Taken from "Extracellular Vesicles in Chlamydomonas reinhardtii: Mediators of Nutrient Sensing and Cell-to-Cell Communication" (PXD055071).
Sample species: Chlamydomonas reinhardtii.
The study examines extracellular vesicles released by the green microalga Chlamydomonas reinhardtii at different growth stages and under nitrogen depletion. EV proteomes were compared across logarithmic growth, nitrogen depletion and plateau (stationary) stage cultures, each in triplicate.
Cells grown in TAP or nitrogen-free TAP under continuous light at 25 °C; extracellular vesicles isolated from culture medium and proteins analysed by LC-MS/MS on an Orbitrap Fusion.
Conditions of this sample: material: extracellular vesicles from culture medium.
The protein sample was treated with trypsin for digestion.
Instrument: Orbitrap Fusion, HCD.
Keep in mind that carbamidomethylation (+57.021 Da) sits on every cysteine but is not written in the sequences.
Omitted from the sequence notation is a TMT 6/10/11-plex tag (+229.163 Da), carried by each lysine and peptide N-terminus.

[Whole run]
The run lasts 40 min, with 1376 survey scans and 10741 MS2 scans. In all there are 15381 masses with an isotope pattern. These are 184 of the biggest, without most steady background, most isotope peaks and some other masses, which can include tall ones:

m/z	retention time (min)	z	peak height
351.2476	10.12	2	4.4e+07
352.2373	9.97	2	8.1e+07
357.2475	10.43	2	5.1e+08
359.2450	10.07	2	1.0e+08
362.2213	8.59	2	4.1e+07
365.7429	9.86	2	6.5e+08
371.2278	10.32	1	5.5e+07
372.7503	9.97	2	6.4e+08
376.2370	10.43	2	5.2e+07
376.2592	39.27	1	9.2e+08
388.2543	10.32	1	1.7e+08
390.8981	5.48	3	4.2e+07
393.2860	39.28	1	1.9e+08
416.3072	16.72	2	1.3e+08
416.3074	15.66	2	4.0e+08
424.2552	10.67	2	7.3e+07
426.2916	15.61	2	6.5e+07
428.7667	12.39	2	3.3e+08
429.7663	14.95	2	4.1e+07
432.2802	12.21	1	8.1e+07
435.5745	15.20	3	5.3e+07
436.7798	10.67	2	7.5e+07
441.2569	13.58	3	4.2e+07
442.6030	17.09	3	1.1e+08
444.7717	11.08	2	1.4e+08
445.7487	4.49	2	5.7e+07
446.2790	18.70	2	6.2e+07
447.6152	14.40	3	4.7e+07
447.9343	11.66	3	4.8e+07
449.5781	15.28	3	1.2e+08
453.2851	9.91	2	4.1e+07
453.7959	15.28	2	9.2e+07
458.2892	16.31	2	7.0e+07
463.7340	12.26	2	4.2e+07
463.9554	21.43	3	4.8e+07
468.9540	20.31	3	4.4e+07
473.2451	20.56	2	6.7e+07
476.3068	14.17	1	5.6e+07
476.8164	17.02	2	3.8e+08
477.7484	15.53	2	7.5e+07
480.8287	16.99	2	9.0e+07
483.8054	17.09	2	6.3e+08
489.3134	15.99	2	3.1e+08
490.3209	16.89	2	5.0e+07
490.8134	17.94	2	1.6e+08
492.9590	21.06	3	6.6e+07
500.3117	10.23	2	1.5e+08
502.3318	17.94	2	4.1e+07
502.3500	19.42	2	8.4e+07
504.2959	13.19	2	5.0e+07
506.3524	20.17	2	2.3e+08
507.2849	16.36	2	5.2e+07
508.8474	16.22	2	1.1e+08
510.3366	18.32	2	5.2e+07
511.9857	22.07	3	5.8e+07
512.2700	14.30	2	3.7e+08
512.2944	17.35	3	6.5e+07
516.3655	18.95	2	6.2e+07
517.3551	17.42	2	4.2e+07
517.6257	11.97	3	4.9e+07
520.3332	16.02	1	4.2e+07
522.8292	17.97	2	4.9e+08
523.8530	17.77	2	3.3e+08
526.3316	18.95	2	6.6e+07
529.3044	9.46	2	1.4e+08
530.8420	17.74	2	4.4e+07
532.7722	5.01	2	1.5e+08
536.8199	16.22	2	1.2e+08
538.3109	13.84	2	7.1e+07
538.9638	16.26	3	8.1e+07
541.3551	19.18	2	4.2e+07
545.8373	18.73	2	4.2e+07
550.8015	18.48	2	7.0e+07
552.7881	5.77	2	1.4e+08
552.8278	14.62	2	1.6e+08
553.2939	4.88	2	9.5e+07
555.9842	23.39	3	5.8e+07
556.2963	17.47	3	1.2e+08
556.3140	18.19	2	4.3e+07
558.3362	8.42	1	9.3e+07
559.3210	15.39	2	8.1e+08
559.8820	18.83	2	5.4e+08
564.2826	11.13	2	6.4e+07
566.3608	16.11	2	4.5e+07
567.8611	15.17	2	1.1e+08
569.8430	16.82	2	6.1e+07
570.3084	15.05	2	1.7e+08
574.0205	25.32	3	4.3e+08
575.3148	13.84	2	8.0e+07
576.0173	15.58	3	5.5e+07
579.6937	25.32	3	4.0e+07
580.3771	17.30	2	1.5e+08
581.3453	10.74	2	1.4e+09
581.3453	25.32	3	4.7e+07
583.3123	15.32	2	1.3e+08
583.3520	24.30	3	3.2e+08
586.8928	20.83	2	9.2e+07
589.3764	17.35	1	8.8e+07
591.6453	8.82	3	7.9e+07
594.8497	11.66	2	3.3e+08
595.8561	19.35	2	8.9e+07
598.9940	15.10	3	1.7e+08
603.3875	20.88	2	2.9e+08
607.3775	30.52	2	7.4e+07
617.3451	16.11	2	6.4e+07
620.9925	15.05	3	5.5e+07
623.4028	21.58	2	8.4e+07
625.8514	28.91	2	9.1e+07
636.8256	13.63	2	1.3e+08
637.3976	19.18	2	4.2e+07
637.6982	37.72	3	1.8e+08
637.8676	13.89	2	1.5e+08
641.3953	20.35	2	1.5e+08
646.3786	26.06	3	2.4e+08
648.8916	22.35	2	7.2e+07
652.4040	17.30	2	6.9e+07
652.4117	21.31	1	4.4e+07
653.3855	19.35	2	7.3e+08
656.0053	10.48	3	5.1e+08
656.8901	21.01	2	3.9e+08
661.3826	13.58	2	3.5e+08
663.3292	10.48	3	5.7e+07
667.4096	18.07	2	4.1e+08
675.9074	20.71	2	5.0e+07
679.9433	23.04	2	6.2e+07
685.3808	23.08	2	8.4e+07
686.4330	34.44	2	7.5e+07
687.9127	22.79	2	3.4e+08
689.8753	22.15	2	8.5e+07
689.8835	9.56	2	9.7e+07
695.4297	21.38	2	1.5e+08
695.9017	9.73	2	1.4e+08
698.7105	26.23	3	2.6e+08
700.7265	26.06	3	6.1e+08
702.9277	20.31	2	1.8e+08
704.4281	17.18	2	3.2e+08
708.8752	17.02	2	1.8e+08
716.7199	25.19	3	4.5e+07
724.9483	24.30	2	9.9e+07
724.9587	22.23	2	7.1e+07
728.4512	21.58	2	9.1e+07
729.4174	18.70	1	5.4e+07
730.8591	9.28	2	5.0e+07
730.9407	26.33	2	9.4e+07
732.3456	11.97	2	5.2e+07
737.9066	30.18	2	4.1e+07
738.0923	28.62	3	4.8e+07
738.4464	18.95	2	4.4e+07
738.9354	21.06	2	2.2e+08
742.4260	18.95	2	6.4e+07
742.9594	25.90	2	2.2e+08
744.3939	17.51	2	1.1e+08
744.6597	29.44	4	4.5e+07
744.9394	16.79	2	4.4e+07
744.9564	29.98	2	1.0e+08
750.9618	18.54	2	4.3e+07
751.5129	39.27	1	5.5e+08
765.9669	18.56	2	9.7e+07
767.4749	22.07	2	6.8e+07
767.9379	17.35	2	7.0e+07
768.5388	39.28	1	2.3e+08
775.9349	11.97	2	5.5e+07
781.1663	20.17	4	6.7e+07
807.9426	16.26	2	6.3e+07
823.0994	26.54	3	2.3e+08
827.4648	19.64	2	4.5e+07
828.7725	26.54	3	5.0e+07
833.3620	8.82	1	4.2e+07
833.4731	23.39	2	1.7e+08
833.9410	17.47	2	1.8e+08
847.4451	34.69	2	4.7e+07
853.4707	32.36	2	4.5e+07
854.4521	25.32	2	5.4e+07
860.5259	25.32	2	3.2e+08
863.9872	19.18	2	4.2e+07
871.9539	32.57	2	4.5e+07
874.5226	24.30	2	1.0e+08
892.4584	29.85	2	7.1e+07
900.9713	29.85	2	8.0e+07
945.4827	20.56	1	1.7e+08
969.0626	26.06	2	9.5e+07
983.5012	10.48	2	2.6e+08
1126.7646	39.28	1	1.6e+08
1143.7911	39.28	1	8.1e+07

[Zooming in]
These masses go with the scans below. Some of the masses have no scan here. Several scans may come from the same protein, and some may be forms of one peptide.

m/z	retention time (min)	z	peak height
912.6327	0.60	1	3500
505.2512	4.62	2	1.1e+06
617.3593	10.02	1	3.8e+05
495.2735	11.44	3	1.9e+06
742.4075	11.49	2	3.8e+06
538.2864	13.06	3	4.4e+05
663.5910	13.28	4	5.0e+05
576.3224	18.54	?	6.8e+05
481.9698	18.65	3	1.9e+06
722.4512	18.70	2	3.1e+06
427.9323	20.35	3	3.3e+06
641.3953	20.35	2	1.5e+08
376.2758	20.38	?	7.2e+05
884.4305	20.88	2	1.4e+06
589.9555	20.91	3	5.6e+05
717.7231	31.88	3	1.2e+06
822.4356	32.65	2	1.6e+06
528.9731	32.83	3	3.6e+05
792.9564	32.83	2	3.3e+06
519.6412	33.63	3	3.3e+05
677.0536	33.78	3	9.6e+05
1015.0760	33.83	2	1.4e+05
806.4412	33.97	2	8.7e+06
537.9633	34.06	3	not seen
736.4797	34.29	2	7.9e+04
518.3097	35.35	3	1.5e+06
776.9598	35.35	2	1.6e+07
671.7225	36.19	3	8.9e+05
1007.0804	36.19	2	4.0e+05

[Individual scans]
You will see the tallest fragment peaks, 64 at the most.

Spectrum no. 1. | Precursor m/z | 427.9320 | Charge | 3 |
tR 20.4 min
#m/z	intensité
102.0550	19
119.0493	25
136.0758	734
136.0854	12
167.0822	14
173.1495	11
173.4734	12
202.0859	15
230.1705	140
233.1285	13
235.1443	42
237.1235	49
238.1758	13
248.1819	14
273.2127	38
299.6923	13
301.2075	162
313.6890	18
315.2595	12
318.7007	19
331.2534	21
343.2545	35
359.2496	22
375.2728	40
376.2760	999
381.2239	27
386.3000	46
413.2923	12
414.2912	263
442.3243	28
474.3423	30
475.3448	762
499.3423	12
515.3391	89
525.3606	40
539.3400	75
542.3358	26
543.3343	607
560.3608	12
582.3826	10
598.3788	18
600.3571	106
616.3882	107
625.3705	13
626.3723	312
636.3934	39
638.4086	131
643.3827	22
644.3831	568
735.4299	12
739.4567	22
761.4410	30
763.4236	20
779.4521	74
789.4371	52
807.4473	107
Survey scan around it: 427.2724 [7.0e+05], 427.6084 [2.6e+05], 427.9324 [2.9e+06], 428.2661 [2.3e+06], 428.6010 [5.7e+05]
Putative peptide: ALETYVK - 0.99
Marked peaks:
m/z 102.0550: E immonium
m/z 136.0758: Y immonium
m/z 230.1705: whole tag
m/z 238.1758: y2(2+)
m/z 273.2127: a1
m/z 301.2075: b1
m/z 359.2496: y1-NH3
m/z 376.2760: y1
m/z 386.3000: a2
m/z 414.2912: b2
m/z 475.3448: y2
m/z 515.3391: a3
m/z 543.3343: b3
m/z 616.3882: a4
m/z 626.3723: b4-H2O
m/z 638.4086: y3
m/z 644.3831: b4
m/z 739.4567: y4
m/z 779.4521: a5
m/z 789.4371: b5-H2O
m/z 807.4473: b5

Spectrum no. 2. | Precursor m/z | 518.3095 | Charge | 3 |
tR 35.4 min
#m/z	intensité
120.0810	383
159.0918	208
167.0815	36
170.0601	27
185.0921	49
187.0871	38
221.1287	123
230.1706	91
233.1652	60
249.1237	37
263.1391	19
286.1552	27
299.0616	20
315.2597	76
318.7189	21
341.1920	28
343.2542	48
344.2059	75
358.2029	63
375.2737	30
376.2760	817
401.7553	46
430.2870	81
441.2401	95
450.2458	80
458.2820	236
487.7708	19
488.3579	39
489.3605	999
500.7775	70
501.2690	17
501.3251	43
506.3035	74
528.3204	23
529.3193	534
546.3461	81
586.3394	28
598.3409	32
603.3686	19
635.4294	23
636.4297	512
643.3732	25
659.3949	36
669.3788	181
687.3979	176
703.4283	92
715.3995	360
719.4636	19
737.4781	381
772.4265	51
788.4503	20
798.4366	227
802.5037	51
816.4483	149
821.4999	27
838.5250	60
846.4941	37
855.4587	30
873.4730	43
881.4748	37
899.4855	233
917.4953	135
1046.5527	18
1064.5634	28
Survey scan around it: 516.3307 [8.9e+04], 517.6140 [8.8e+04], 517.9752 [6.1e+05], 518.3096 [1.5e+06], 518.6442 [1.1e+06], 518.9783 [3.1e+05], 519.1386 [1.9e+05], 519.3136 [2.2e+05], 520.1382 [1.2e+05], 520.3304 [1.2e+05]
Putative peptide: IDAWTTFLK - 0.99
Marked peaks:
m/z 120.0810: F immonium
m/z 159.0918: W immonium
m/z 221.1287: internal TF-CO
m/z 230.1706: whole tag
m/z 249.1237: internal TF
m/z 315.2597: a1
m/z 318.7189: y3(2+)
m/z 343.2542: b1
m/z 376.2760: y1
m/z 430.2870: a2
m/z 458.2820: b2
m/z 489.3605: y2
m/z 501.3251: a3
m/z 529.3193: b3
m/z 636.4297: y3
m/z 715.3995: b4
m/z 719.4636: y4-H2O
m/z 737.4781: y4
m/z 788.4503: a5
m/z 798.4366: b5-H2O
m/z 816.4483: b5
m/z 821.4999: y5-NH3
m/z 838.5250: y5
m/z 899.4855: b6-H2O
m/z 917.4953: b6
m/z 1046.5527: b7-H2O
m/z 1064.5634: b7

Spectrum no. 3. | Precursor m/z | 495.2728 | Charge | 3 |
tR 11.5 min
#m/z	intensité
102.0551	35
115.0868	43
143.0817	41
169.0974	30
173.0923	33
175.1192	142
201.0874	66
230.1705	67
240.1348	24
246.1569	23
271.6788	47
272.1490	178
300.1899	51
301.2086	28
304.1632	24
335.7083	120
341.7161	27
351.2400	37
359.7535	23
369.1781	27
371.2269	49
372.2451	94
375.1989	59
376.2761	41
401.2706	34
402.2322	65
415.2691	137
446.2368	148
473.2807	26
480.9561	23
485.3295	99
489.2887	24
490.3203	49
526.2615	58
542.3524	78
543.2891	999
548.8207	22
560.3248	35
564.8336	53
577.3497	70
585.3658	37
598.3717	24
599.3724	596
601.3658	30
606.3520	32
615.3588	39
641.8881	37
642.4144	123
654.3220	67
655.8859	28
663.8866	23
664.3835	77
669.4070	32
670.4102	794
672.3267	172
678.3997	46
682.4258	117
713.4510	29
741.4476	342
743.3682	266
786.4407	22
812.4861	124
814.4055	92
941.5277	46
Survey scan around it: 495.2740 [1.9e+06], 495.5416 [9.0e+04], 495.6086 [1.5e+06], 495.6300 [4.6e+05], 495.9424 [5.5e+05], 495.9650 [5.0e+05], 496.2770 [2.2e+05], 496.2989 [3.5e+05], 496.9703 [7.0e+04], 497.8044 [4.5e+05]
Putative peptide: AAIGGAAAEPAAER - 0.99
Marked peaks:
m/z 102.0551: E immonium
m/z 115.0868: internal AA-CO
m/z 143.0817: internal AA
m/z 169.0974: internal PA
m/z 173.0923: internal AE-CO
m/z 175.1192: y1
m/z 201.0874: internal AE
m/z 230.1705: whole tag
m/z 240.1348: internal PAA
m/z 272.1490: y5(2+)
m/z 301.2086: b1
m/z 304.1632: y2
m/z 369.1781: internal AAEP
m/z 372.2451: b2
m/z 375.1989: y3
m/z 446.2368: y4
m/z 485.3295: b3
m/z 526.2615: y5-NH3
m/z 542.3524: b4
m/z 543.2891: y5
m/z 599.3724: b5
m/z 642.4144: a6
m/z 654.3220: y6-H2O
m/z 670.4102: b6
m/z 672.3267: y6
m/z 713.4510: a7
m/z 741.4476: b7
m/z 743.3682: y7
m/z 812.4861: b8
m/z 814.4055: y8
m/z 941.5277: b9

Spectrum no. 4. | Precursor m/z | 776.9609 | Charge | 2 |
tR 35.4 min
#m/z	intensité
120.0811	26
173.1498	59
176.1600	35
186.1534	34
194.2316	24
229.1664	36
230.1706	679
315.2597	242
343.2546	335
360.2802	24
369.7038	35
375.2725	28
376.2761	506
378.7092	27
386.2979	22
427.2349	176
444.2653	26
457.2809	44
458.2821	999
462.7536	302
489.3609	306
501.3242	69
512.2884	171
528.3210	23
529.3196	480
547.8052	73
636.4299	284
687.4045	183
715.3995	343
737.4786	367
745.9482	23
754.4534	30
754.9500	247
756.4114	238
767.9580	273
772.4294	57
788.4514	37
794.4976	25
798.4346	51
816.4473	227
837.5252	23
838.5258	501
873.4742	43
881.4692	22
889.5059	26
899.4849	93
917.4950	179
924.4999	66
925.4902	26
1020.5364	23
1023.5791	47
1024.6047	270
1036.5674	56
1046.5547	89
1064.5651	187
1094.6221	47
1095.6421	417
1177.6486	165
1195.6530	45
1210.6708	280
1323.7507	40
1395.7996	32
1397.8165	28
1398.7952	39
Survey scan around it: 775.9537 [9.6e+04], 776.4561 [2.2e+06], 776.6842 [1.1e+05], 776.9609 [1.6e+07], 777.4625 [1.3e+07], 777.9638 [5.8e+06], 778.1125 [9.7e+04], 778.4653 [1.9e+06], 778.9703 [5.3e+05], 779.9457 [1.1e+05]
The same neutral mass as scan 2, in a different charge state and at about the same time. The peaks in common include scan 2's b5, b6, b7, y1, y2, y3, y4 and y5.
Putative peptide: IDAWTTFLK - 0.99
Marked peaks:
m/z 120.0811: F immonium
m/z 230.1706: whole tag
m/z 315.2597: a1
m/z 343.2546: b1
m/z 376.2761: y1
m/z 458.2821: b2
m/z 489.3609: y2
m/z 501.3242: a3
m/z 529.3196: b3
m/z 636.4299: y3
m/z 687.4045: a4
m/z 715.3995: b4
m/z 737.4786: y4
m/z 767.9580: parent-H2O(2+)
m/z 788.4514: a5
m/z 798.4346: b5-H2O
m/z 816.4473: b5
m/z 838.5258: y5
m/z 889.5059: a6
m/z 899.4849: b6-H2O
m/z 917.4950: b6
m/z 1024.6047: y6
m/z 1036.5674: a7
m/z 1046.5547: b7-H2O
m/z 1064.5651: b7
m/z 1095.6421: y7
m/z 1177.6486: b8
m/z 1210.6708: y8

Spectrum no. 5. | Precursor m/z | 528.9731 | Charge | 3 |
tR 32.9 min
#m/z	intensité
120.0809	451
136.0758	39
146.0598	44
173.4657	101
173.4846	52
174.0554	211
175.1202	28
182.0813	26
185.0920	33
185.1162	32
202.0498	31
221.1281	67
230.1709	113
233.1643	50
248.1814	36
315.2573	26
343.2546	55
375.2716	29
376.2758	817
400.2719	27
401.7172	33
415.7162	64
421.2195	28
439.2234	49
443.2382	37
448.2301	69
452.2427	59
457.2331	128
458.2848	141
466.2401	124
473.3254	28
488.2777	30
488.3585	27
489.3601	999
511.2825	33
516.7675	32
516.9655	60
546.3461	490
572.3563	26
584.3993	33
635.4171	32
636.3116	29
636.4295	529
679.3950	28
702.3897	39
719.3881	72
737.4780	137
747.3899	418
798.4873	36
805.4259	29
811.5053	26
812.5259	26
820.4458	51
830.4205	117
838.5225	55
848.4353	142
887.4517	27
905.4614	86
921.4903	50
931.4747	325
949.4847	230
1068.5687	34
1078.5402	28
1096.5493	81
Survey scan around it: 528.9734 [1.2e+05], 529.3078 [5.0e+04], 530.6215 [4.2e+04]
Against scan 4, the neutral mass is about 31.99 Da heavier. The peaks in common include that scan's b1, b2, y1, y2, y3, y4 and y5. Shifted by that mass: scan 4's b4 to 747.3899, b5 to 848.4353, b6 to 949.4847, b7 to 1096.5493.
Putative peptide: IDAW[+31.9898]TTFLK - 0.90
Marked peaks:
m/z 120.0809: F immonium
m/z 230.1709: whole tag
m/z 315.2573: a1
m/z 343.2546: b1
m/z 376.2758: y1
m/z 458.2848: b2
m/z 489.3601: y2
m/z 636.4295: y3
m/z 719.3881: a4
m/z 737.4780: y4
m/z 747.3899: b4
m/z 820.4458: a5
m/z 830.4205: b5-H2O
m/z 838.5225: y5
m/z 848.4353: b5
m/z 921.4903: a6
m/z 931.4747: b6-H2O
m/z 949.4847: b6
m/z 1078.5402: b7-H2O
m/z 1096.5493: b7

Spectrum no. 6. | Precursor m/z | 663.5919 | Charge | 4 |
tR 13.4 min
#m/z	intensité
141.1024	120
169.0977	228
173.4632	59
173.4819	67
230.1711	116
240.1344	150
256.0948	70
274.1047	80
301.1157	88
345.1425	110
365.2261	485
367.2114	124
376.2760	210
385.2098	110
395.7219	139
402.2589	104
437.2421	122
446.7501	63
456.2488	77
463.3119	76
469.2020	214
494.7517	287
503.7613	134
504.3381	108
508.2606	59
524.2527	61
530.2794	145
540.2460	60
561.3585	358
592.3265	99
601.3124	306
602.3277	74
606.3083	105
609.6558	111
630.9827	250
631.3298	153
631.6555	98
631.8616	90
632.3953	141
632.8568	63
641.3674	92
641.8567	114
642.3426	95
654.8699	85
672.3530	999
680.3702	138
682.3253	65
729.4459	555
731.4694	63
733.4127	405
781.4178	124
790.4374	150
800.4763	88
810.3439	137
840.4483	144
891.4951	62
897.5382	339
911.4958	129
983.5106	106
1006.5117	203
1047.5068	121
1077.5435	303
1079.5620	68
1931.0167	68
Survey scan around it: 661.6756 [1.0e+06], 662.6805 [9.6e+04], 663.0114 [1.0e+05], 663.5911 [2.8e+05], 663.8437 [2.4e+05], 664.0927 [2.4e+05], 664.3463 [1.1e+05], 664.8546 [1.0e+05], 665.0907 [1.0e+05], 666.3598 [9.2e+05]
Putative peptide: GGDAAAPAAGGDAAAASGDAPAPAGGAK - 0.90
Marked peaks:
m/z 230.1711: whole tag
m/z 240.1344: internal AAP
m/z 301.1157: internal AGGD
m/z 365.2261: y6(2+)
m/z 376.2760: y1
m/z 469.2020: internal PAAGGD
m/z 504.3381: y3
m/z 530.2794: b4
m/z 561.3585: y4
m/z 601.3124: b5
m/z 632.3953: y5
m/z 672.3530: b6
m/z 729.4459: y6
m/z 800.4763: y7
m/z 840.4483: b8
m/z 897.5382: y8
m/z 911.4958: b9

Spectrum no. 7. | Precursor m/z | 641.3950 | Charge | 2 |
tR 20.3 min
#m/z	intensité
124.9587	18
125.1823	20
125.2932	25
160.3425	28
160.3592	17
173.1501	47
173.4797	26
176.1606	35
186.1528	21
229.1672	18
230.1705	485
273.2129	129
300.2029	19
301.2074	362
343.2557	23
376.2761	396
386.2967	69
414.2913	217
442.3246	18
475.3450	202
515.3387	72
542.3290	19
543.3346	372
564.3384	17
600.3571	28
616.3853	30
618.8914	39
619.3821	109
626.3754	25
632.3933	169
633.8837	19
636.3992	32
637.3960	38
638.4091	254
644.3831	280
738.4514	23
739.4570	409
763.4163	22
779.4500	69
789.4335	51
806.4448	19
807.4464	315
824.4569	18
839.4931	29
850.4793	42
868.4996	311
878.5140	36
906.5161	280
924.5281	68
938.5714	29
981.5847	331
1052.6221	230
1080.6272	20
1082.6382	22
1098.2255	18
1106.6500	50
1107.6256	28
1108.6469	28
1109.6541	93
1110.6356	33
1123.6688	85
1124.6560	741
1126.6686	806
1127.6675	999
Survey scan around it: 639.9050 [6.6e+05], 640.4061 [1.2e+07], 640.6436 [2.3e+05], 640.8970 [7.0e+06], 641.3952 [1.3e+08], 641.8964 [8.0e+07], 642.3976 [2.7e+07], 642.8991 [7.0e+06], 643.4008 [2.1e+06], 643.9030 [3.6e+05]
Same neutral mass as scan 1, in a different charge state and at about the same time. The peaks in common include scan 1's b2, b3, b4, b5, y1, y2, y3 and y4.
Putative peptide: ALETYVK - 0.99
Marked peaks:
m/z 230.1705: whole tag
m/z 273.2129: a1
m/z 301.2074: b1
m/z 376.2761: y1
m/z 386.2967: a2
m/z 414.2913: b2
m/z 475.3450: y2
m/z 515.3387: a3
m/z 543.3346: b3
m/z 616.3853: a4
m/z 626.3754: b4-H2O
m/z 632.3933: parent-H2O(2+)
m/z 638.4091: y3
m/z 644.3831: b4
m/z 739.4570: y4
m/z 779.4500: a5
m/z 789.4335: b5-H2O
m/z 807.4464: b5
m/z 868.4996: y5
m/z 878.5140: a6
m/z 906.5161: b6
m/z 981.5847: y6

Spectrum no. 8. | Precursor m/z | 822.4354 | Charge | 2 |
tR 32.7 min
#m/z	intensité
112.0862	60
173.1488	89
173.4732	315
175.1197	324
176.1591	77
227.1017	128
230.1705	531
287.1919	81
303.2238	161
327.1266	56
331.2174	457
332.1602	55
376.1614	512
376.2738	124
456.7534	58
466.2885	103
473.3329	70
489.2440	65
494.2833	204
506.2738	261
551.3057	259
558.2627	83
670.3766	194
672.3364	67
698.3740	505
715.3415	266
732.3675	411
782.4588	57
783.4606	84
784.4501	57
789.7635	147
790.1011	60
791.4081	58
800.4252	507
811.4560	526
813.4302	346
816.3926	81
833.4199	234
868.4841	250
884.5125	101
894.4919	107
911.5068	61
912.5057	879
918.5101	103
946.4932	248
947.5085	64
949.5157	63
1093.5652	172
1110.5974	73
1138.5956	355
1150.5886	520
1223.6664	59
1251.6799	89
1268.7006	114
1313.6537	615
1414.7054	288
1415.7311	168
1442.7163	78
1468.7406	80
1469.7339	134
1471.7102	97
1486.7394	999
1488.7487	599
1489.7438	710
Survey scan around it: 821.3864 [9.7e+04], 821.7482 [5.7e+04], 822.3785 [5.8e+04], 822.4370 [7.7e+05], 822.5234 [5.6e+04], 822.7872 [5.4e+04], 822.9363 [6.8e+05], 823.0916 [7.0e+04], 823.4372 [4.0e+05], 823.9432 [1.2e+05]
Putative peptide: TYGFLTPELW[+31.9898]R - 0.90
Marked peaks:
m/z 112.0862: R-NH3 immonium
m/z 175.1197: y1
m/z 227.1017: internal PE
m/z 230.1705: whole tag
m/z 303.2238: a1
m/z 331.2174: b1
m/z 332.1602: internal LW[+31.9898]
m/z 376.1614: y2-NH3
m/z 466.2885: a2
m/z 489.2440: y3-NH3
m/z 494.2833: b2
m/z 506.2738: y3
m/z 551.3057: b3
m/z 670.3766: a4
m/z 698.3740: b4
m/z 715.3415: y5-NH3
m/z 732.3675: y5
m/z 783.4606: a5
m/z 811.4560: b5
m/z 813.4302: parent-H2O(2+)
m/z 816.3926: y6-NH3
m/z 833.4199: y6
m/z 884.5125: a6
m/z 894.4919: b6-H2O
m/z 912.5057: b6
m/z 946.4932: y7
m/z 1093.5652: y8
m/z 1110.5974: a8
m/z 1138.5956: b8
m/z 1150.5886: y9
m/z 1251.6799: b9
m/z 1313.6537: y10
m/z 1469.7339: b10

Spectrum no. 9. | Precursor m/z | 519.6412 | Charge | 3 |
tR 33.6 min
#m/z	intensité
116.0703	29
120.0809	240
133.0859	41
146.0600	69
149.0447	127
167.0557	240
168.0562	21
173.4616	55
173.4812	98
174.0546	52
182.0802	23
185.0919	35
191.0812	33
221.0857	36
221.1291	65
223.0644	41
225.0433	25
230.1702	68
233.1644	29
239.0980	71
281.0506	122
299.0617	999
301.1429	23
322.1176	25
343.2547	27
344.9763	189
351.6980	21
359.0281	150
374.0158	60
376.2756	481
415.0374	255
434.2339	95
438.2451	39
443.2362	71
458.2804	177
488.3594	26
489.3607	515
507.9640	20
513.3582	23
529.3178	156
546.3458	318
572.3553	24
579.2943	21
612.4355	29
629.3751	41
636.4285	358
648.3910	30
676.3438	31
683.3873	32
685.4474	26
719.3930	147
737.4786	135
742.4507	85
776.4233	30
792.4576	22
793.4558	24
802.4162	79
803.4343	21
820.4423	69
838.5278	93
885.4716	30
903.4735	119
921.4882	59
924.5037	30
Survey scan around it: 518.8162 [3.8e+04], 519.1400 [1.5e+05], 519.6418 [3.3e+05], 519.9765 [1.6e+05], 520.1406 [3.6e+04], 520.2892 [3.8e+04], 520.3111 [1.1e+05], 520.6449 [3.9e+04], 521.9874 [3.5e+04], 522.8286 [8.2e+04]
Compared with scan 4, the neutral mass is about 3.99 Da heavier. The peaks in common include that scan's b1, b2, b3, y1, y2, y3, y4 and y5. Shifted by that mass: scan 4's b4 to 719.3930, b5 to 820.4423, b6 to 921.4882.
Putative peptide: IDAW[+3.9949]TTFLK - 0.90
Marked peaks:
m/z 120.0809: F immonium
m/z 230.1702: whole tag
m/z 343.2547: b1
m/z 376.2756: y1
m/z 458.2804: b2
m/z 489.3607: y2
m/z 529.3178: b3
m/z 636.4285: y3
m/z 719.3930: b4
m/z 737.4786: y4
m/z 820.4423: b5
m/z 838.5278: y5
m/z 903.4735: b6-H2O
m/z 921.4882: b6

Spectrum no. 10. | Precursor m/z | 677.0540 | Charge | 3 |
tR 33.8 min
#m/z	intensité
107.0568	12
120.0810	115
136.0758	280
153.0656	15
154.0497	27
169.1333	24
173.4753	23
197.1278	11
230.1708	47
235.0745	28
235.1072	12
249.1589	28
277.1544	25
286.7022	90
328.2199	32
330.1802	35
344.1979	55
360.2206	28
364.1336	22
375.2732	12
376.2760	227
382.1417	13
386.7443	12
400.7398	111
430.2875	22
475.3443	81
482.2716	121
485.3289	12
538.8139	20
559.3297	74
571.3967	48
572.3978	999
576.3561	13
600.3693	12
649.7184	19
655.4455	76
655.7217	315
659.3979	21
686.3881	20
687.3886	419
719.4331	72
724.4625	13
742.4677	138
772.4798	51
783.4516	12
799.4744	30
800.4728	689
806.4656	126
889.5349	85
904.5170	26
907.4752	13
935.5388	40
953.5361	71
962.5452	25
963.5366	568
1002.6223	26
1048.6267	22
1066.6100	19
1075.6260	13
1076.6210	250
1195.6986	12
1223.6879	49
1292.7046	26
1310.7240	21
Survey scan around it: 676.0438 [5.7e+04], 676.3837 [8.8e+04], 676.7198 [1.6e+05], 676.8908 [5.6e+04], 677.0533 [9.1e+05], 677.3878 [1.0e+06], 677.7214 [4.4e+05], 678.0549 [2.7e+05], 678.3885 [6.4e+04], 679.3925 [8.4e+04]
Putative peptide: SLEQIYLFSM[+15.9949]PVK - 0.99
Marked peaks:
m/z 120.0810: F immonium
m/z 136.0758: Y immonium
m/z 169.1333: internal PV-CO
m/z 197.1278: internal PV
m/z 230.1708: whole tag
m/z 235.0745: internal SM[+15.9949]
m/z 235.1072: internal FS
m/z 249.1589: internal IY-CO
m/z 277.1544: internal IY
m/z 286.7022: y3(2+)
m/z 328.2199: y4-CH4SO(2+)
m/z 360.2206: y4(2+)
m/z 364.1336: internal FSM[+15.9949]-H2O
m/z 376.2760: y1
m/z 382.1417: internal FSM[+15.9949]
m/z 430.2875: b2
m/z 475.3443: y2
m/z 559.3297: b3
m/z 572.3978: y3
m/z 655.7217: parent-CH4SO(3+)
m/z 659.3979: a4
m/z 687.3886: b4
m/z 719.4331: y4
m/z 742.4677: y5-CH4SO
m/z 772.4798: a5
m/z 783.4516: b5-NH3
m/z 800.4728: b5
m/z 806.4656: y5
m/z 889.5349: y6-CH4SO
m/z 935.5388: a6
m/z 953.5361: y6
m/z 963.5366: b6
m/z 1002.6223: y7-CH4SO
m/z 1048.6267: a7
m/z 1066.6100: y7
m/z 1076.6210: b7
m/z 1195.6986: a8
m/z 1223.6879: b8
m/z 1292.7046: b9-H2O
m/z 1310.7240: b9

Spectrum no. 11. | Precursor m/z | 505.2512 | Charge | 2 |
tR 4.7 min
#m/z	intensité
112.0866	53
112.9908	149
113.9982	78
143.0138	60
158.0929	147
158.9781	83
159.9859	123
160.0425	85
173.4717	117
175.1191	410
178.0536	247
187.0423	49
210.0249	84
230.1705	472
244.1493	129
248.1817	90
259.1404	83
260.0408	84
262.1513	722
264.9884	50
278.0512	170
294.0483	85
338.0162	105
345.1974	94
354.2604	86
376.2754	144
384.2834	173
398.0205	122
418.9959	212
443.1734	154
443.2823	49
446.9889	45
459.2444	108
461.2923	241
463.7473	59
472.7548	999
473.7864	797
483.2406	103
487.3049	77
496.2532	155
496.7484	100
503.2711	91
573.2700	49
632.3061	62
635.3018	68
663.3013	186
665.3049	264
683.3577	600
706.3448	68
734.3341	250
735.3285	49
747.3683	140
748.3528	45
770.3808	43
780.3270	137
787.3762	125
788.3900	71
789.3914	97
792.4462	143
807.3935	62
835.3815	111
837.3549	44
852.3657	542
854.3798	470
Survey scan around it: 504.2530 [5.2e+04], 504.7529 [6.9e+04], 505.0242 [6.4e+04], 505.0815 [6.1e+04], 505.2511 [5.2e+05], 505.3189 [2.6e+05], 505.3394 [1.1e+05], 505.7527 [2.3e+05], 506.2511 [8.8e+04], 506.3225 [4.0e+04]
Putative peptide: DASCATR - 0.90
Marked peaks:
m/z 112.0866: R-NH3 immonium
m/z 158.0929: y1-NH3
m/z 175.1191: y1
m/z 230.1705: whole tag
m/z 259.1404: y2-NH3
m/z 345.1974: b1
m/z 503.2711: b3
m/z 635.3018: a4
m/z 663.3013: b4
m/z 665.3049: y6
m/z 706.3448: a5
m/z 734.3341: b5
m/z 835.3815: b6

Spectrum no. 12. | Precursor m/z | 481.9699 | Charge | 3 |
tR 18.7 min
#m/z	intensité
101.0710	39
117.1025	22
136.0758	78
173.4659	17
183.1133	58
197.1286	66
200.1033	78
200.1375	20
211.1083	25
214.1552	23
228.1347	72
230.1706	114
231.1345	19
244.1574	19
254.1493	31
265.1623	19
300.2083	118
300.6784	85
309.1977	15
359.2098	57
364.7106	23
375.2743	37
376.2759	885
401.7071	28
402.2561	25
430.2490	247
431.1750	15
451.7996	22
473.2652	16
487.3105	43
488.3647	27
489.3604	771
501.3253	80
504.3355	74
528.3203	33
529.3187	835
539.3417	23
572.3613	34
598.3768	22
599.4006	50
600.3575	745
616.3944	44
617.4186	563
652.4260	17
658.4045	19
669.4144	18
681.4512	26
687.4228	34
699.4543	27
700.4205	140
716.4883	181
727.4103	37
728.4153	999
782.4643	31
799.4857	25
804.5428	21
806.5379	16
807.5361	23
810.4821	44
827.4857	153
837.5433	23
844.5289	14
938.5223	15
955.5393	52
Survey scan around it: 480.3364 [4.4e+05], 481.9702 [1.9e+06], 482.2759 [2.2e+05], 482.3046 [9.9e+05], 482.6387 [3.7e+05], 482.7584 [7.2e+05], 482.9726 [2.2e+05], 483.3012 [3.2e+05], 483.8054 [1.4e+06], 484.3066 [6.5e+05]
Putative peptide: EAVAQVQIK - 0.99
Marked peaks:
m/z 101.0710: Q immonium
m/z 200.1033: internal AQ
m/z 200.1375: internal QV-CO
m/z 228.1347: internal QV
m/z 230.1706: whole tag
m/z 359.2098: b1
m/z 376.2759: y1
m/z 402.2561: a2
m/z 430.2490: b2
m/z 489.3604: y2
m/z 501.3253: a3
m/z 529.3187: b3
m/z 572.3613: a4
m/z 600.3575: b4
m/z 617.4186: y3
m/z 699.4543: y4-NH3
m/z 700.4205: a5
m/z 716.4883: y4
m/z 728.4153: b5
m/z 799.4857: a6
m/z 827.4857: b6
m/z 938.5223: b7-NH3
m/z 955.5393: b7

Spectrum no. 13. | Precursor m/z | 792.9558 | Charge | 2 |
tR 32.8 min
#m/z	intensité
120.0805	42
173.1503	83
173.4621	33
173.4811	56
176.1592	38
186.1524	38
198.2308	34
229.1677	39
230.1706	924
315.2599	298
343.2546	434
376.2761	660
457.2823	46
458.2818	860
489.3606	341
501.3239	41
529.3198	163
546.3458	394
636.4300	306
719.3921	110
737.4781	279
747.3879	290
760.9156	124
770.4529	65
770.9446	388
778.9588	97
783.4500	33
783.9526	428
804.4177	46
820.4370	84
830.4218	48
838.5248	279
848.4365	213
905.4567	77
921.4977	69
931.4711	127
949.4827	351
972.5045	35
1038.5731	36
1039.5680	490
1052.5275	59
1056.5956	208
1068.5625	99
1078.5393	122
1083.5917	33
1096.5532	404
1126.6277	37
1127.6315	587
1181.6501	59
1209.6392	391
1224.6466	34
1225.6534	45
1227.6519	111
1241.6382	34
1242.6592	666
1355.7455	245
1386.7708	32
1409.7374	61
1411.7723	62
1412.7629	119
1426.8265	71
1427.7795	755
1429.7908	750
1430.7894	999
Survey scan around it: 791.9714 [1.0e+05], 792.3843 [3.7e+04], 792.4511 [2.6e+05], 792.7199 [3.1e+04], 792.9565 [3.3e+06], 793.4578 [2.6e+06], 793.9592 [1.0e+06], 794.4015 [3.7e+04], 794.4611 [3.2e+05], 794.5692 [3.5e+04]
The same neutral mass as scan 5, in a different charge state and at about the same time. The peaks in common include that scan's b5, b6, b7, y1, y2, y3, y4 and y5.
Putative peptide: IDAW[+31.9898]TTFLK - 0.90
Marked peaks:
m/z 120.0805: F immonium
m/z 230.1706: whole tag
m/z 315.2599: a1
m/z 343.2546: b1
m/z 376.2761: y1
m/z 458.2818: b2
m/z 489.3606: y2
m/z 501.3239: a3
m/z 529.3198: b3
m/z 636.4300: y3
m/z 719.3921: a4
m/z 737.4781: y4
m/z 747.3879: b4
m/z 783.9526: parent-H2O(2+)
m/z 820.4370: a5
m/z 830.4218: b5-H2O
m/z 838.5248: y5
m/z 848.4365: b5
m/z 931.4711: b6-H2O
m/z 949.4827: b6
m/z 1039.5680: y6-NH3
m/z 1056.5956: y6
m/z 1068.5625: a7
m/z 1078.5393: b7-H2O
m/z 1096.5532: b7
m/z 1127.6315: y7
m/z 1181.6501: a8
m/z 1209.6392: b8
m/z 1224.6466: y8-H2O
m/z 1225.6534: y8-H2O+i
m/z 1242.6592: y8

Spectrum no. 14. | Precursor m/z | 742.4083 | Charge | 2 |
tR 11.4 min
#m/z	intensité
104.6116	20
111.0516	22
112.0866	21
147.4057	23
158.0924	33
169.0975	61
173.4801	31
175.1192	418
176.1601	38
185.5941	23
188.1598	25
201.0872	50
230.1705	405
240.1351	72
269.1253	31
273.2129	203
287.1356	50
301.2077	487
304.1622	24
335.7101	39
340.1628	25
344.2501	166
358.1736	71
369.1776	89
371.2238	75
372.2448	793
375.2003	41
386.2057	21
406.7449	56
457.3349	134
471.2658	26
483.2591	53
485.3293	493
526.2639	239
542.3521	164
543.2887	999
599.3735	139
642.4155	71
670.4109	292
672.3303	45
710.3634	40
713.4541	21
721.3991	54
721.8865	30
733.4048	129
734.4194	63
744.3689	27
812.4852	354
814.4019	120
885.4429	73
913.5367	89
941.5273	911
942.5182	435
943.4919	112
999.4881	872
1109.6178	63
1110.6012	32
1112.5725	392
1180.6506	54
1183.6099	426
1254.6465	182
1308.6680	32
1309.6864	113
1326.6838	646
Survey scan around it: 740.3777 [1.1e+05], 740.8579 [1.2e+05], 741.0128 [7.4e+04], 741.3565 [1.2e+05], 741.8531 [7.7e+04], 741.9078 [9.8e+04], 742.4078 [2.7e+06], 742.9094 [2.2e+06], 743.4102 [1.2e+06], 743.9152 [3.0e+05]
Same neutral mass as scan 3, at another charge and at about the same time. Shared peaks include scan 3's b8, b9, y1, y2, y3, y5, y6 and y8.
Putative peptide: AAIGGAAAEPAAER - 0.99
Marked peaks:
m/z 112.0866: R-NH3 immonium
m/z 158.0924: y1-NH3
m/z 169.0975: internal PA
m/z 175.1192: y1
m/z 201.0872: internal AE
m/z 230.1705: whole tag
m/z 240.1351: internal PAA
m/z 273.2129: a1
m/z 287.1356: y2-NH3
m/z 301.2077: b1
m/z 304.1622: y2
m/z 344.2501: a2
m/z 358.1736: y3-NH3
m/z 369.1776: internal AAEP
m/z 372.2448: b2
m/z 375.2003: y3
m/z 457.3349: a3
m/z 485.3293: b3
m/z 526.2639: y5-NH3
m/z 542.3521: b4
m/z 543.2887: y5
m/z 599.3735: b5
m/z 642.4155: a6
m/z 670.4109: b6
m/z 672.3303: y6
m/z 733.4048: parent-H2O(2+)
m/z 812.4852: b8
m/z 814.4019: y8
m/z 885.4429: y9
m/z 913.5367: a9
m/z 941.5273: b9
m/z 999.4881: y11
m/z 1109.6178: b11
m/z 1112.5725: y12
m/z 1180.6506: b12
m/z 1183.6099: y13
m/z 1309.6864: b13

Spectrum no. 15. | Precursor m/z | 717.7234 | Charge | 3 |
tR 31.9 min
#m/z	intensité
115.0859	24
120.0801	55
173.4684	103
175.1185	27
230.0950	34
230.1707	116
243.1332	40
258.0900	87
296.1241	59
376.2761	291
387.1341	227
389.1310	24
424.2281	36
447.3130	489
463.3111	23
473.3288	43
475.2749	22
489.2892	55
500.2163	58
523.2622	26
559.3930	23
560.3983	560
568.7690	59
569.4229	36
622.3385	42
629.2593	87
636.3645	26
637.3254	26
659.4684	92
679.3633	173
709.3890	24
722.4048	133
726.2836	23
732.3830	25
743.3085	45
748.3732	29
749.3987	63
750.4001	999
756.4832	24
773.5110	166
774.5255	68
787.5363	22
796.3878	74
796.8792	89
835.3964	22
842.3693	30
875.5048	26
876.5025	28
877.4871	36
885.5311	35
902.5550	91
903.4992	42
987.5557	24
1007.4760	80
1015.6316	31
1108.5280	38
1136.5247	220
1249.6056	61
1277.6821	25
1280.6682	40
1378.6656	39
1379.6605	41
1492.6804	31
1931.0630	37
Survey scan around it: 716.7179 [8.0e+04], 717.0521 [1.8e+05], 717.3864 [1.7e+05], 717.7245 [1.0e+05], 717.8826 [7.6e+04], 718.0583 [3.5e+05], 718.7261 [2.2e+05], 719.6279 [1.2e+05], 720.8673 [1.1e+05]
Putative peptide: GTSFGAPCELENVLAK - 0.99
Marked peaks:
m/z 120.0801: F immonium
m/z 230.0950: internal PC-CO
m/z 230.1707: whole tag
m/z 243.1332: internal EL
m/z 258.0900: internal PC
m/z 376.2761: y1
m/z 387.1341: internal PCE
m/z 447.3130: y2
m/z 475.2749: b3
m/z 500.2163: internal PCEL
m/z 560.3983: y3
m/z 622.3385: b4
m/z 629.2593: internal PCELE
m/z 659.4684: y4
m/z 679.3633: b5
m/z 722.4048: a6
m/z 732.3830: b6-H2O
m/z 743.3085: internal PCELEN
m/z 750.4001: b6
m/z 756.4832: y5-NH3
m/z 773.5110: y5
m/z 885.5311: y6-NH3
m/z 902.5550: y6
m/z 1007.4760: b8
m/z 1015.6316: y7
m/z 1108.5280: a9
m/z 1136.5247: b9
m/z 1249.6056: b10
m/z 1378.6656: b11
m/z 1379.6605: b11+i
m/z 1492.6804: b12

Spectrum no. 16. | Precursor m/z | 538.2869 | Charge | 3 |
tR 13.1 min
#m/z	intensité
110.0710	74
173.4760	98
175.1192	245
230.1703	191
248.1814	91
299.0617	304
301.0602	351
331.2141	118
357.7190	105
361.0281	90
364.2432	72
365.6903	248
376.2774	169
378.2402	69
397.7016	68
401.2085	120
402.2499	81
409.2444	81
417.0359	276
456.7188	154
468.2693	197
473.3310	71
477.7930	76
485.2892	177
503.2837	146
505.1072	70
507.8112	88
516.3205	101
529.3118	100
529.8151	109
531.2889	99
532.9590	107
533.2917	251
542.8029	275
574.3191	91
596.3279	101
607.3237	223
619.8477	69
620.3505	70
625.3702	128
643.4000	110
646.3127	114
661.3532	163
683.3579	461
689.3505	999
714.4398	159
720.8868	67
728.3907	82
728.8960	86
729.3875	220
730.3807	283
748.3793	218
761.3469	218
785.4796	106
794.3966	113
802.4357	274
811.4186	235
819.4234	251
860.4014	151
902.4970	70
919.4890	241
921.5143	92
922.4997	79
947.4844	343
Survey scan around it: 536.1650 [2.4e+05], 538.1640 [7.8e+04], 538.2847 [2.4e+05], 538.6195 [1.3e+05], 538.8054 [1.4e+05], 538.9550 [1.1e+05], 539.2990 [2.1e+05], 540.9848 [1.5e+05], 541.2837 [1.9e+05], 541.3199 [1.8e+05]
Putative peptide: LCADIQSQHGVR - 0.99
Marked peaks:
m/z 110.0710: H immonium
m/z 175.1192: y1
m/z 230.1703: whole tag
m/z 397.7016: y7-NH3(2+)
m/z 468.2693: y4
m/z 503.2837: b2
m/z 574.3191: b3
m/z 596.3279: y5
m/z 661.3532: a4
m/z 683.3579: y6
m/z 689.3505: b4
m/z 794.3966: y7-NH3
m/z 802.4357: b5
m/z 811.4186: y7

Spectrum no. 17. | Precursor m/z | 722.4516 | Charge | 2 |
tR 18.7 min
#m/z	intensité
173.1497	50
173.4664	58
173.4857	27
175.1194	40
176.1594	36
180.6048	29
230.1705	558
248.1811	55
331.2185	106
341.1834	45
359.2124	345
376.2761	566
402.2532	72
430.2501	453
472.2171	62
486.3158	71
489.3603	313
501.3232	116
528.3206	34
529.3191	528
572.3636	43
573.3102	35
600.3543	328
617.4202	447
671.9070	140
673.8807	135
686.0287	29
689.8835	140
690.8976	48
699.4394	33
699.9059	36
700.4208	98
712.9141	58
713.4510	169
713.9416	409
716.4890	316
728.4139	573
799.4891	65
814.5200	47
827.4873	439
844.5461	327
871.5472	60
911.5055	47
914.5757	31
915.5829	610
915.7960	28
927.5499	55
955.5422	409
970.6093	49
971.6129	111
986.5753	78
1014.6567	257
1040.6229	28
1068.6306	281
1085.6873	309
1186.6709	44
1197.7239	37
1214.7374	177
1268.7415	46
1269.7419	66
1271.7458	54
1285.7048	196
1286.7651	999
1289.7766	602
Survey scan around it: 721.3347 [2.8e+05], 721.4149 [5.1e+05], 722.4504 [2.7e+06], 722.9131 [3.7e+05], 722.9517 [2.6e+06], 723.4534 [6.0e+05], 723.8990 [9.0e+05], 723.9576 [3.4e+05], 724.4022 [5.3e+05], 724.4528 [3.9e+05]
The same neutral mass as scan 12, in a different charge state and at about the same time. Recurring here: that scan's b4, b5, b6, b7, y1, y2, y3 and y4.
Putative peptide: EAVAQVQIK - 0.99
Marked peaks:
m/z 230.1705: whole tag
m/z 331.2185: a1
m/z 359.2124: b1
m/z 376.2761: y1
m/z 402.2532: a2
m/z 430.2501: b2
m/z 489.3603: y2
m/z 501.3232: a3
m/z 529.3191: b3
m/z 572.3636: a4
m/z 600.3543: b4
m/z 617.4202: y3
m/z 700.4208: a5
m/z 713.4510: parent-H2O(2+)
m/z 713.9416: parent-NH3(2+)
m/z 716.4890: y4
m/z 728.4139: b5
m/z 799.4891: a6
m/z 827.4873: b6
m/z 844.5461: y5
m/z 915.5829: y6
m/z 927.5499: a7
m/z 955.5422: b7
m/z 1014.6567: y7
m/z 1068.6306: b8
m/z 1085.6873: y8

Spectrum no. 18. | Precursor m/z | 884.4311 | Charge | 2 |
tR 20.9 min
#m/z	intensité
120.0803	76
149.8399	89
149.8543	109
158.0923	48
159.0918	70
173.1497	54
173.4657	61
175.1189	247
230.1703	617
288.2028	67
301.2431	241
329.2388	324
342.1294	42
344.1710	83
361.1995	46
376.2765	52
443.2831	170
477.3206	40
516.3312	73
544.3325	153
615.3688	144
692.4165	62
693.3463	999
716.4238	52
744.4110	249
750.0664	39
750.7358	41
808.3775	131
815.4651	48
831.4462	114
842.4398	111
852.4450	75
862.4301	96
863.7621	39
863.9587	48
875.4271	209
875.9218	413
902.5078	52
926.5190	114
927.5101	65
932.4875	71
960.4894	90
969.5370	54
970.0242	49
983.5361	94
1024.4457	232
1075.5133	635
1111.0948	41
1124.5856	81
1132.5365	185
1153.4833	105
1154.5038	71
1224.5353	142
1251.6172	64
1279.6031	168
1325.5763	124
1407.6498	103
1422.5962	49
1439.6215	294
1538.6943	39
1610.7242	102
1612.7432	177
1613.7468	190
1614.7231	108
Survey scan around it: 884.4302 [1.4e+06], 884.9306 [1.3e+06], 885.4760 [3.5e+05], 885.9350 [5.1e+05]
Putative peptide: VNTAESEDGFQWR - 0.99
Marked peaks:
m/z 120.0803: F immonium
m/z 158.0923: y1-NH3
m/z 159.0918: W immonium
m/z 175.1189: y1
m/z 230.1703: whole tag
m/z 301.2431: a1
m/z 329.2388: b1
m/z 344.1710: y2-NH3
m/z 361.1995: y2
m/z 443.2831: b2
m/z 516.3312: a3
m/z 544.3325: b3
m/z 615.3688: b4
m/z 693.3463: y5
m/z 744.4110: b5
m/z 808.3775: y6
m/z 831.4462: b6
m/z 875.4271: parent-H2O(2+)
m/z 875.9218: parent-NH3(2+)
m/z 932.4875: a7
m/z 960.4894: b7
m/z 1024.4457: y8
m/z 1075.5133: b8
m/z 1132.5365: b9
m/z 1153.4833: y9
m/z 1224.5353: y10
m/z 1251.6172: a10
m/z 1279.6031: b10
m/z 1325.5763: y11
m/z 1407.6498: b11
m/z 1422.5962: y12-NH3
m/z 1439.6215: y12

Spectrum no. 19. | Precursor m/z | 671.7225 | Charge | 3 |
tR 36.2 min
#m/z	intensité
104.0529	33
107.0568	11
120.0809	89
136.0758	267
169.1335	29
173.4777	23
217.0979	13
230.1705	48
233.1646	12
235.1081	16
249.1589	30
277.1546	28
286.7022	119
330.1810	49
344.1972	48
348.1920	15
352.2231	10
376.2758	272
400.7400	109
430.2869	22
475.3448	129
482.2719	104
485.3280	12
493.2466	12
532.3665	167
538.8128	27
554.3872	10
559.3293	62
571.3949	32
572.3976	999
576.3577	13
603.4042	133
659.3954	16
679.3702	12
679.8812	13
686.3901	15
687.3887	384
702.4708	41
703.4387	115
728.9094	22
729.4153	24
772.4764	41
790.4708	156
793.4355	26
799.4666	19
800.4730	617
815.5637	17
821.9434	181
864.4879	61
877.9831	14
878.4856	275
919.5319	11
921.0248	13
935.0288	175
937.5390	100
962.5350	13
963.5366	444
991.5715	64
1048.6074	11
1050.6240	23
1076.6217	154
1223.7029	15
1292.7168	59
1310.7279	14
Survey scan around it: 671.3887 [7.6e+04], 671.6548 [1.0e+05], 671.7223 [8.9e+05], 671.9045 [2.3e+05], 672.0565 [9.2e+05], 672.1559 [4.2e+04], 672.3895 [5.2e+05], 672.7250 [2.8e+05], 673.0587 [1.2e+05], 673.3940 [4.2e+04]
Compared with scan 10, this peptide measures about 15.99 Da lighter. Shared peaks include scan 10's b5, b6, b7, b9, y1, y2, y3 and y3(2+). Moved by the same mass, divided by the ion's charge: that scan's y4 to 703.4387, y4(2+) to 352.2231, y5 to 790.4708, y6 to 937.5390, y7 to 1050.6240.
Putative peptide: SLEQIYLFSMPVK - 0.99
Marked peaks:
m/z 104.0529: M immonium
m/z 120.0809: F immonium
m/z 136.0758: Y immonium
m/z 217.0979: internal FS-H2O
m/z 230.1705: whole tag
m/z 235.1081: internal FS
m/z 249.1589: internal IY-CO
m/z 277.1546: internal IY
m/z 286.7022: y3(2+)
m/z 330.1810: internal LFS-H2O
m/z 348.1920: internal LFS
m/z 352.2231: y4(2+)
m/z 376.2758: y1
m/z 430.2869: b2
m/z 475.3448: y2
m/z 554.3872: y3-H2O
m/z 559.3293: b3
m/z 572.3976: y3
m/z 659.3954: a4
m/z 687.3887: b4
m/z 703.4387: y4
m/z 772.4764: a5
m/z 790.4708: y5
m/z 800.4730: b5
m/z 919.5319: y6-H2O
m/z 937.5390: y6
m/z 963.5366: b6
m/z 1050.6240: y7
m/z 1076.6217: b7
m/z 1292.7168: b9-H2O
m/z 1310.7279: b9

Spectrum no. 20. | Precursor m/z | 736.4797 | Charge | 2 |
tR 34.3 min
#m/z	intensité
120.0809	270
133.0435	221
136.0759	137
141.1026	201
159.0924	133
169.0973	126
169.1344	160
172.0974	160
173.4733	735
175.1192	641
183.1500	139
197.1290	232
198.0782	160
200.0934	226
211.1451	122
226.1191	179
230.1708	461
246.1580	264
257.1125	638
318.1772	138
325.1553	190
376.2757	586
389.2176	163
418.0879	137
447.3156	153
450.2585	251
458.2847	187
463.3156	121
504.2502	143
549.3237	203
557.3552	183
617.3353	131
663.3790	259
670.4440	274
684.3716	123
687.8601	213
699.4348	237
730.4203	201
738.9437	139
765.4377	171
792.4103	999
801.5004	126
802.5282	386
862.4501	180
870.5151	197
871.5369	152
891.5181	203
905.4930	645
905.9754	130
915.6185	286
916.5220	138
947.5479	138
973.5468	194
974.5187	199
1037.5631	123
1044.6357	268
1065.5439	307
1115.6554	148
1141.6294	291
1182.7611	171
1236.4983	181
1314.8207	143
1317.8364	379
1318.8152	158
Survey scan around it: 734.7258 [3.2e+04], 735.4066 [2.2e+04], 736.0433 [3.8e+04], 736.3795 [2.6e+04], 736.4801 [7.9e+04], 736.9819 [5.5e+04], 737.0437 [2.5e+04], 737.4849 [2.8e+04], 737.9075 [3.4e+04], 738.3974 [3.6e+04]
Putative peptide: EVVLAEILK - 0.90
Marked peaks:
m/z 230.1708: whole tag
m/z 376.2757: y1
m/z 458.2847: b2
m/z 557.3552: b3
m/z 670.4440: b4
m/z 802.5282: y5
m/z 870.5151: b6
m/z 915.6185: y6

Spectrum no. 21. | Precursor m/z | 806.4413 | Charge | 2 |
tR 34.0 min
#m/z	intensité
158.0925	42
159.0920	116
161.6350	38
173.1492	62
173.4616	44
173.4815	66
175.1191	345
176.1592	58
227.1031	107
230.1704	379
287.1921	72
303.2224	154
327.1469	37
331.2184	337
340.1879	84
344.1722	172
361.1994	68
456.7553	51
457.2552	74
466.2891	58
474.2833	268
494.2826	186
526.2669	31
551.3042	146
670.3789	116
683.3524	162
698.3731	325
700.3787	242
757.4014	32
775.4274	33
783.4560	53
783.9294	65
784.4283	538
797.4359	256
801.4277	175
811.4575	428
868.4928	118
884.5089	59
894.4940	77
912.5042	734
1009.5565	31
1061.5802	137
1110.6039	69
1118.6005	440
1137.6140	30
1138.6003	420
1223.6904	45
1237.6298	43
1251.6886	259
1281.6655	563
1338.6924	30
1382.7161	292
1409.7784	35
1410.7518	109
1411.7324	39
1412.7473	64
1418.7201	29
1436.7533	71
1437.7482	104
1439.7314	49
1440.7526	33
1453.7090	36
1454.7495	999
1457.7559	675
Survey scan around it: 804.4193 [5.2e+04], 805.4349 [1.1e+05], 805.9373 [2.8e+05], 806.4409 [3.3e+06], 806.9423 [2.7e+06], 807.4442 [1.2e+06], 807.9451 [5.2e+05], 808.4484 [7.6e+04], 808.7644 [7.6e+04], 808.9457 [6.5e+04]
Against scan 8, this peptide measures about 31.99 Da lighter. Shared peaks include that scan's b2, b3, b4, b5, b6, b8, b9 and y1. Shifted by that mass: that scan's y3 to 474.2833, y5 to 700.3787, y6 to 801.4277, y8 to 1061.5802, y9 to 1118.6005.
Putative peptide: TYGFLTPELWR - 0.99
Marked peaks:
m/z 158.0925: y1-NH3
m/z 159.0920: W immonium
m/z 175.1191: y1
m/z 227.1031: internal PE
m/z 230.1704: whole tag
m/z 303.2224: a1
m/z 331.2184: b1
m/z 340.1879: internal PEL
m/z 344.1722: y2-NH3
m/z 361.1994: y2
m/z 457.2552: y3-NH3
m/z 466.2891: a2
m/z 474.2833: y3
m/z 494.2826: b2
m/z 526.2669: internal PELW
m/z 551.3042: b3
m/z 670.3789: a4
m/z 683.3524: y5-NH3
m/z 698.3731: b4
m/z 700.3787: y5
m/z 797.4359: parent-H2O(2+)
m/z 801.4277: y6
m/z 811.4575: b5
m/z 884.5089: a6
m/z 894.4940: b6-H2O
m/z 912.5042: b6
m/z 1009.5565: b7
m/z 1061.5802: y8
m/z 1110.6039: a8
m/z 1118.6005: y9
m/z 1138.6003: b8
m/z 1223.6904: a9
m/z 1251.6886: b9
m/z 1281.6655: y10

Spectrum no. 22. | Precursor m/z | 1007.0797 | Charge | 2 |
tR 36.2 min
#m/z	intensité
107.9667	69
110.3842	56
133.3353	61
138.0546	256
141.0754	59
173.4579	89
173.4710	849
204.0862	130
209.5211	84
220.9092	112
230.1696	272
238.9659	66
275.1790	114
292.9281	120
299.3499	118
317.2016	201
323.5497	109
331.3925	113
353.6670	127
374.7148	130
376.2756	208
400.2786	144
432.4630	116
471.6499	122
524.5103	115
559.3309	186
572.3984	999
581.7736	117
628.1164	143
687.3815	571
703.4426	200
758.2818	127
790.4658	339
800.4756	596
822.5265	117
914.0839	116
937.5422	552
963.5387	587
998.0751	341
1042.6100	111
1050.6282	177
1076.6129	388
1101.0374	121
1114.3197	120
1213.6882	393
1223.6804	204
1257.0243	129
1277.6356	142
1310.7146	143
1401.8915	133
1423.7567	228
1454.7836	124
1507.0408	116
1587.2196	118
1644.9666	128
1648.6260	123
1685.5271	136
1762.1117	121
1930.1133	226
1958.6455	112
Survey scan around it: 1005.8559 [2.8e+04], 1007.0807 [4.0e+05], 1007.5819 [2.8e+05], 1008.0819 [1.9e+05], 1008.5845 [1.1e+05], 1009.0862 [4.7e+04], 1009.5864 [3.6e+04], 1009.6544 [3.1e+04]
The same neutral mass as scan 19, in a different charge state and at about the same time. Shared peaks include that scan's b7, b9, y1, y3, y4, y5, y6 and y7.
Putative peptide: SLEQIYLFSMPVK - 0.99
Marked peaks:
m/z 230.1696: whole tag
m/z 317.2016: b1
m/z 376.2756: y1
m/z 559.3309: b3
m/z 572.3984: y3
m/z 687.3815: b4
m/z 703.4426: y4
m/z 790.4658: y5
m/z 800.4756: b5
m/z 937.5422: y6
m/z 963.5387: b6
m/z 998.0751: parent-H2O(2+)
m/z 1050.6282: y7
m/z 1076.6129: b7
m/z 1213.6882: y8
m/z 1223.6804: b8
m/z 1310.7146: b9
m/z 1423.7567: b10-H2O

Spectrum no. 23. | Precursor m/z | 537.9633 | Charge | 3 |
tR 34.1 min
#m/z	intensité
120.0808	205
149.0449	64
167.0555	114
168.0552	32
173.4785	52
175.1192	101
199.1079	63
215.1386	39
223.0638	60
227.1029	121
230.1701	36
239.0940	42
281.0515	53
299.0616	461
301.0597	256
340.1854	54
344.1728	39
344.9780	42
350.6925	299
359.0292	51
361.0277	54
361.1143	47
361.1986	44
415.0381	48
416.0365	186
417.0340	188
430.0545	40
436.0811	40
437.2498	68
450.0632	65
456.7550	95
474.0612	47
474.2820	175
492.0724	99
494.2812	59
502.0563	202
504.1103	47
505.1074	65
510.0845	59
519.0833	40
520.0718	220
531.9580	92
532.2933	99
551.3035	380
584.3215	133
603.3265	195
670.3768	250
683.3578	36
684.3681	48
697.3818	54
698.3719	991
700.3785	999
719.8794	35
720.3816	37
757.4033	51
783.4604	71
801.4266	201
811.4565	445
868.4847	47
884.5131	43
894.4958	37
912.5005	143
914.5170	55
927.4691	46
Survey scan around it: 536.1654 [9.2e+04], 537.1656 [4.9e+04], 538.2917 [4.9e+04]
The same neutral mass as scan 21, at another charge and at about the same time. The peaks in common include that scan's b4, b5, b6, y1, y2, y3, y5 and y6.
Putative peptide: TYGFLTPELWR - 0.99
Marked peaks:
m/z 120.0808: F immonium
m/z 175.1192: y1
m/z 199.1079: internal TP
m/z 215.1386: internal LT
m/z 227.1029: internal PE
m/z 230.1701: whole tag
m/z 340.1854: internal PEL
m/z 344.1728: y2-NH3
m/z 350.6925: y5(2+)
m/z 361.1986: y2
m/z 474.2820: y3
m/z 494.2812: b2
m/z 531.9580: parent-H2O(3+)
m/z 532.2933: parent-NH3(3+)
m/z 551.3035: b3
m/z 603.3265: y4
m/z 670.3768: a4
m/z 683.3578: y5-NH3
m/z 698.3719: b4
m/z 700.3785: y5
m/z 783.4604: a5
m/z 801.4266: y6
m/z 811.4565: b5
m/z 884.5131: a6
m/z 894.4958: b6-H2O
m/z 912.5005: b6
m/z 914.5170: y7

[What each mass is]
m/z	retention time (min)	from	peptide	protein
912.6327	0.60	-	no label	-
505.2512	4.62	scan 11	DASCATR	Uncharacterized protein (A8HP72)
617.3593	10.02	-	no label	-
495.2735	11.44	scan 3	AAIGGAAAEPAAER	C2H2-type domain-containing protein (A8J2L0)
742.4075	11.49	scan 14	AAIGGAAAEPAAER	C2H2-type domain-containing protein (A8J2L0)
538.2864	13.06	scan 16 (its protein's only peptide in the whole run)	LCADIQSQHGVR	3-oxoacyl-[acyl-carrier-protein] reductase (A8JDL8) (rests on one peptide)
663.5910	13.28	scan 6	GGDAAAPAAGGDAAAASGDAPAPAGGAK	C2H2-type domain-containing protein (A8J2L0)
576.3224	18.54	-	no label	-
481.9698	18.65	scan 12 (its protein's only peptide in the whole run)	EAVAQVQIK	rps9 (rests on one peptide)
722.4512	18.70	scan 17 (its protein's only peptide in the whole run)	EAVAQVQIK	rps9 (rests on one peptide)
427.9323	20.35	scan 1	ALETYVK	Uncharacterized protein (A8HP72)
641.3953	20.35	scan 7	ALETYVK	Uncharacterized protein (A8HP72)
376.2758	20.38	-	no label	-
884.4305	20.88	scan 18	VNTAESEDGFQWR	Uncharacterized protein (A8HP72)
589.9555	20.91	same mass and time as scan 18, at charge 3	VNTAESEDGFQWR	Uncharacterized protein (A8HP72)
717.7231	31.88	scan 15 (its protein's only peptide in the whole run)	GTSFGAPCELENVLAK	GSA (rests on one peptide)
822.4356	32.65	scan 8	TYGFLTPELW[+31.9898]R	Small ribosomal subunit protein uS5 (A0A2K3E794)
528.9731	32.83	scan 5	IDAW[+31.9898]TTFLK	Uncharacterized protein (A8HP72)
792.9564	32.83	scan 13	IDAW[+31.9898]TTFLK	Uncharacterized protein (A8HP72)
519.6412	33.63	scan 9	IDAW[+3.9949]TTFLK	Uncharacterized protein (A8HP72)
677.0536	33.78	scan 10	SLEQIYLFSM[+15.9949]PVK	Small ribosomal subunit protein uS5 (A0A2K3E794)
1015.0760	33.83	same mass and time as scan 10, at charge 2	SLEQIYLFSM[+15.9949]PVK	Small ribosomal subunit protein uS5 (A0A2K3E794)
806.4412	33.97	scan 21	TYGFLTPELWR	Small ribosomal subunit protein uS5 (A0A2K3E794)
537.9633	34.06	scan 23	TYGFLTPELWR	Small ribosomal subunit protein uS5 (A0A2K3E794)
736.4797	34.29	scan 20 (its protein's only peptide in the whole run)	EVVLAEILK	BPL/LPL catalytic domain-containing protein (A0A2K3DFA3) (rests on one peptide)
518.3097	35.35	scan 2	IDAWTTFLK	Uncharacterized protein (A8HP72)
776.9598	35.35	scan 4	IDAWTTFLK	Uncharacterized protein (A8HP72)
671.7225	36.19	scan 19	SLEQIYLFSMPVK	Small ribosomal subunit protein uS5 (A0A2K3E794)
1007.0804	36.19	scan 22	SLEQIYLFSMPVK	Small ribosomal subunit protein uS5 (A0A2K3E794)

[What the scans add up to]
- Scans 1, 2, 4, 5, 7, 9, 11, 13 and 18: 4 peptides of Uncharacterized protein (CHLRE_01g010400v5, A8HP72). These scans cover residues 38-44, 67-73, 105-113 and 124-136 of its 187 residues.
- Scans 3, 6 and 14: 2 peptides of C2H2-type domain-containing protein (CHLRE_03g152150v5, A8J2L0). These scans cover residues 231-244 and 369-396 of its 413 residues.
- Scans 8, 10, 19, 21, 22 and 23: 2 peptides of Small ribosomal subunit protein uS5 (CHLRE_01g039250v5, A0A2K3E794). These scans cover residues 75-87 and 245-255 of its 286 residues.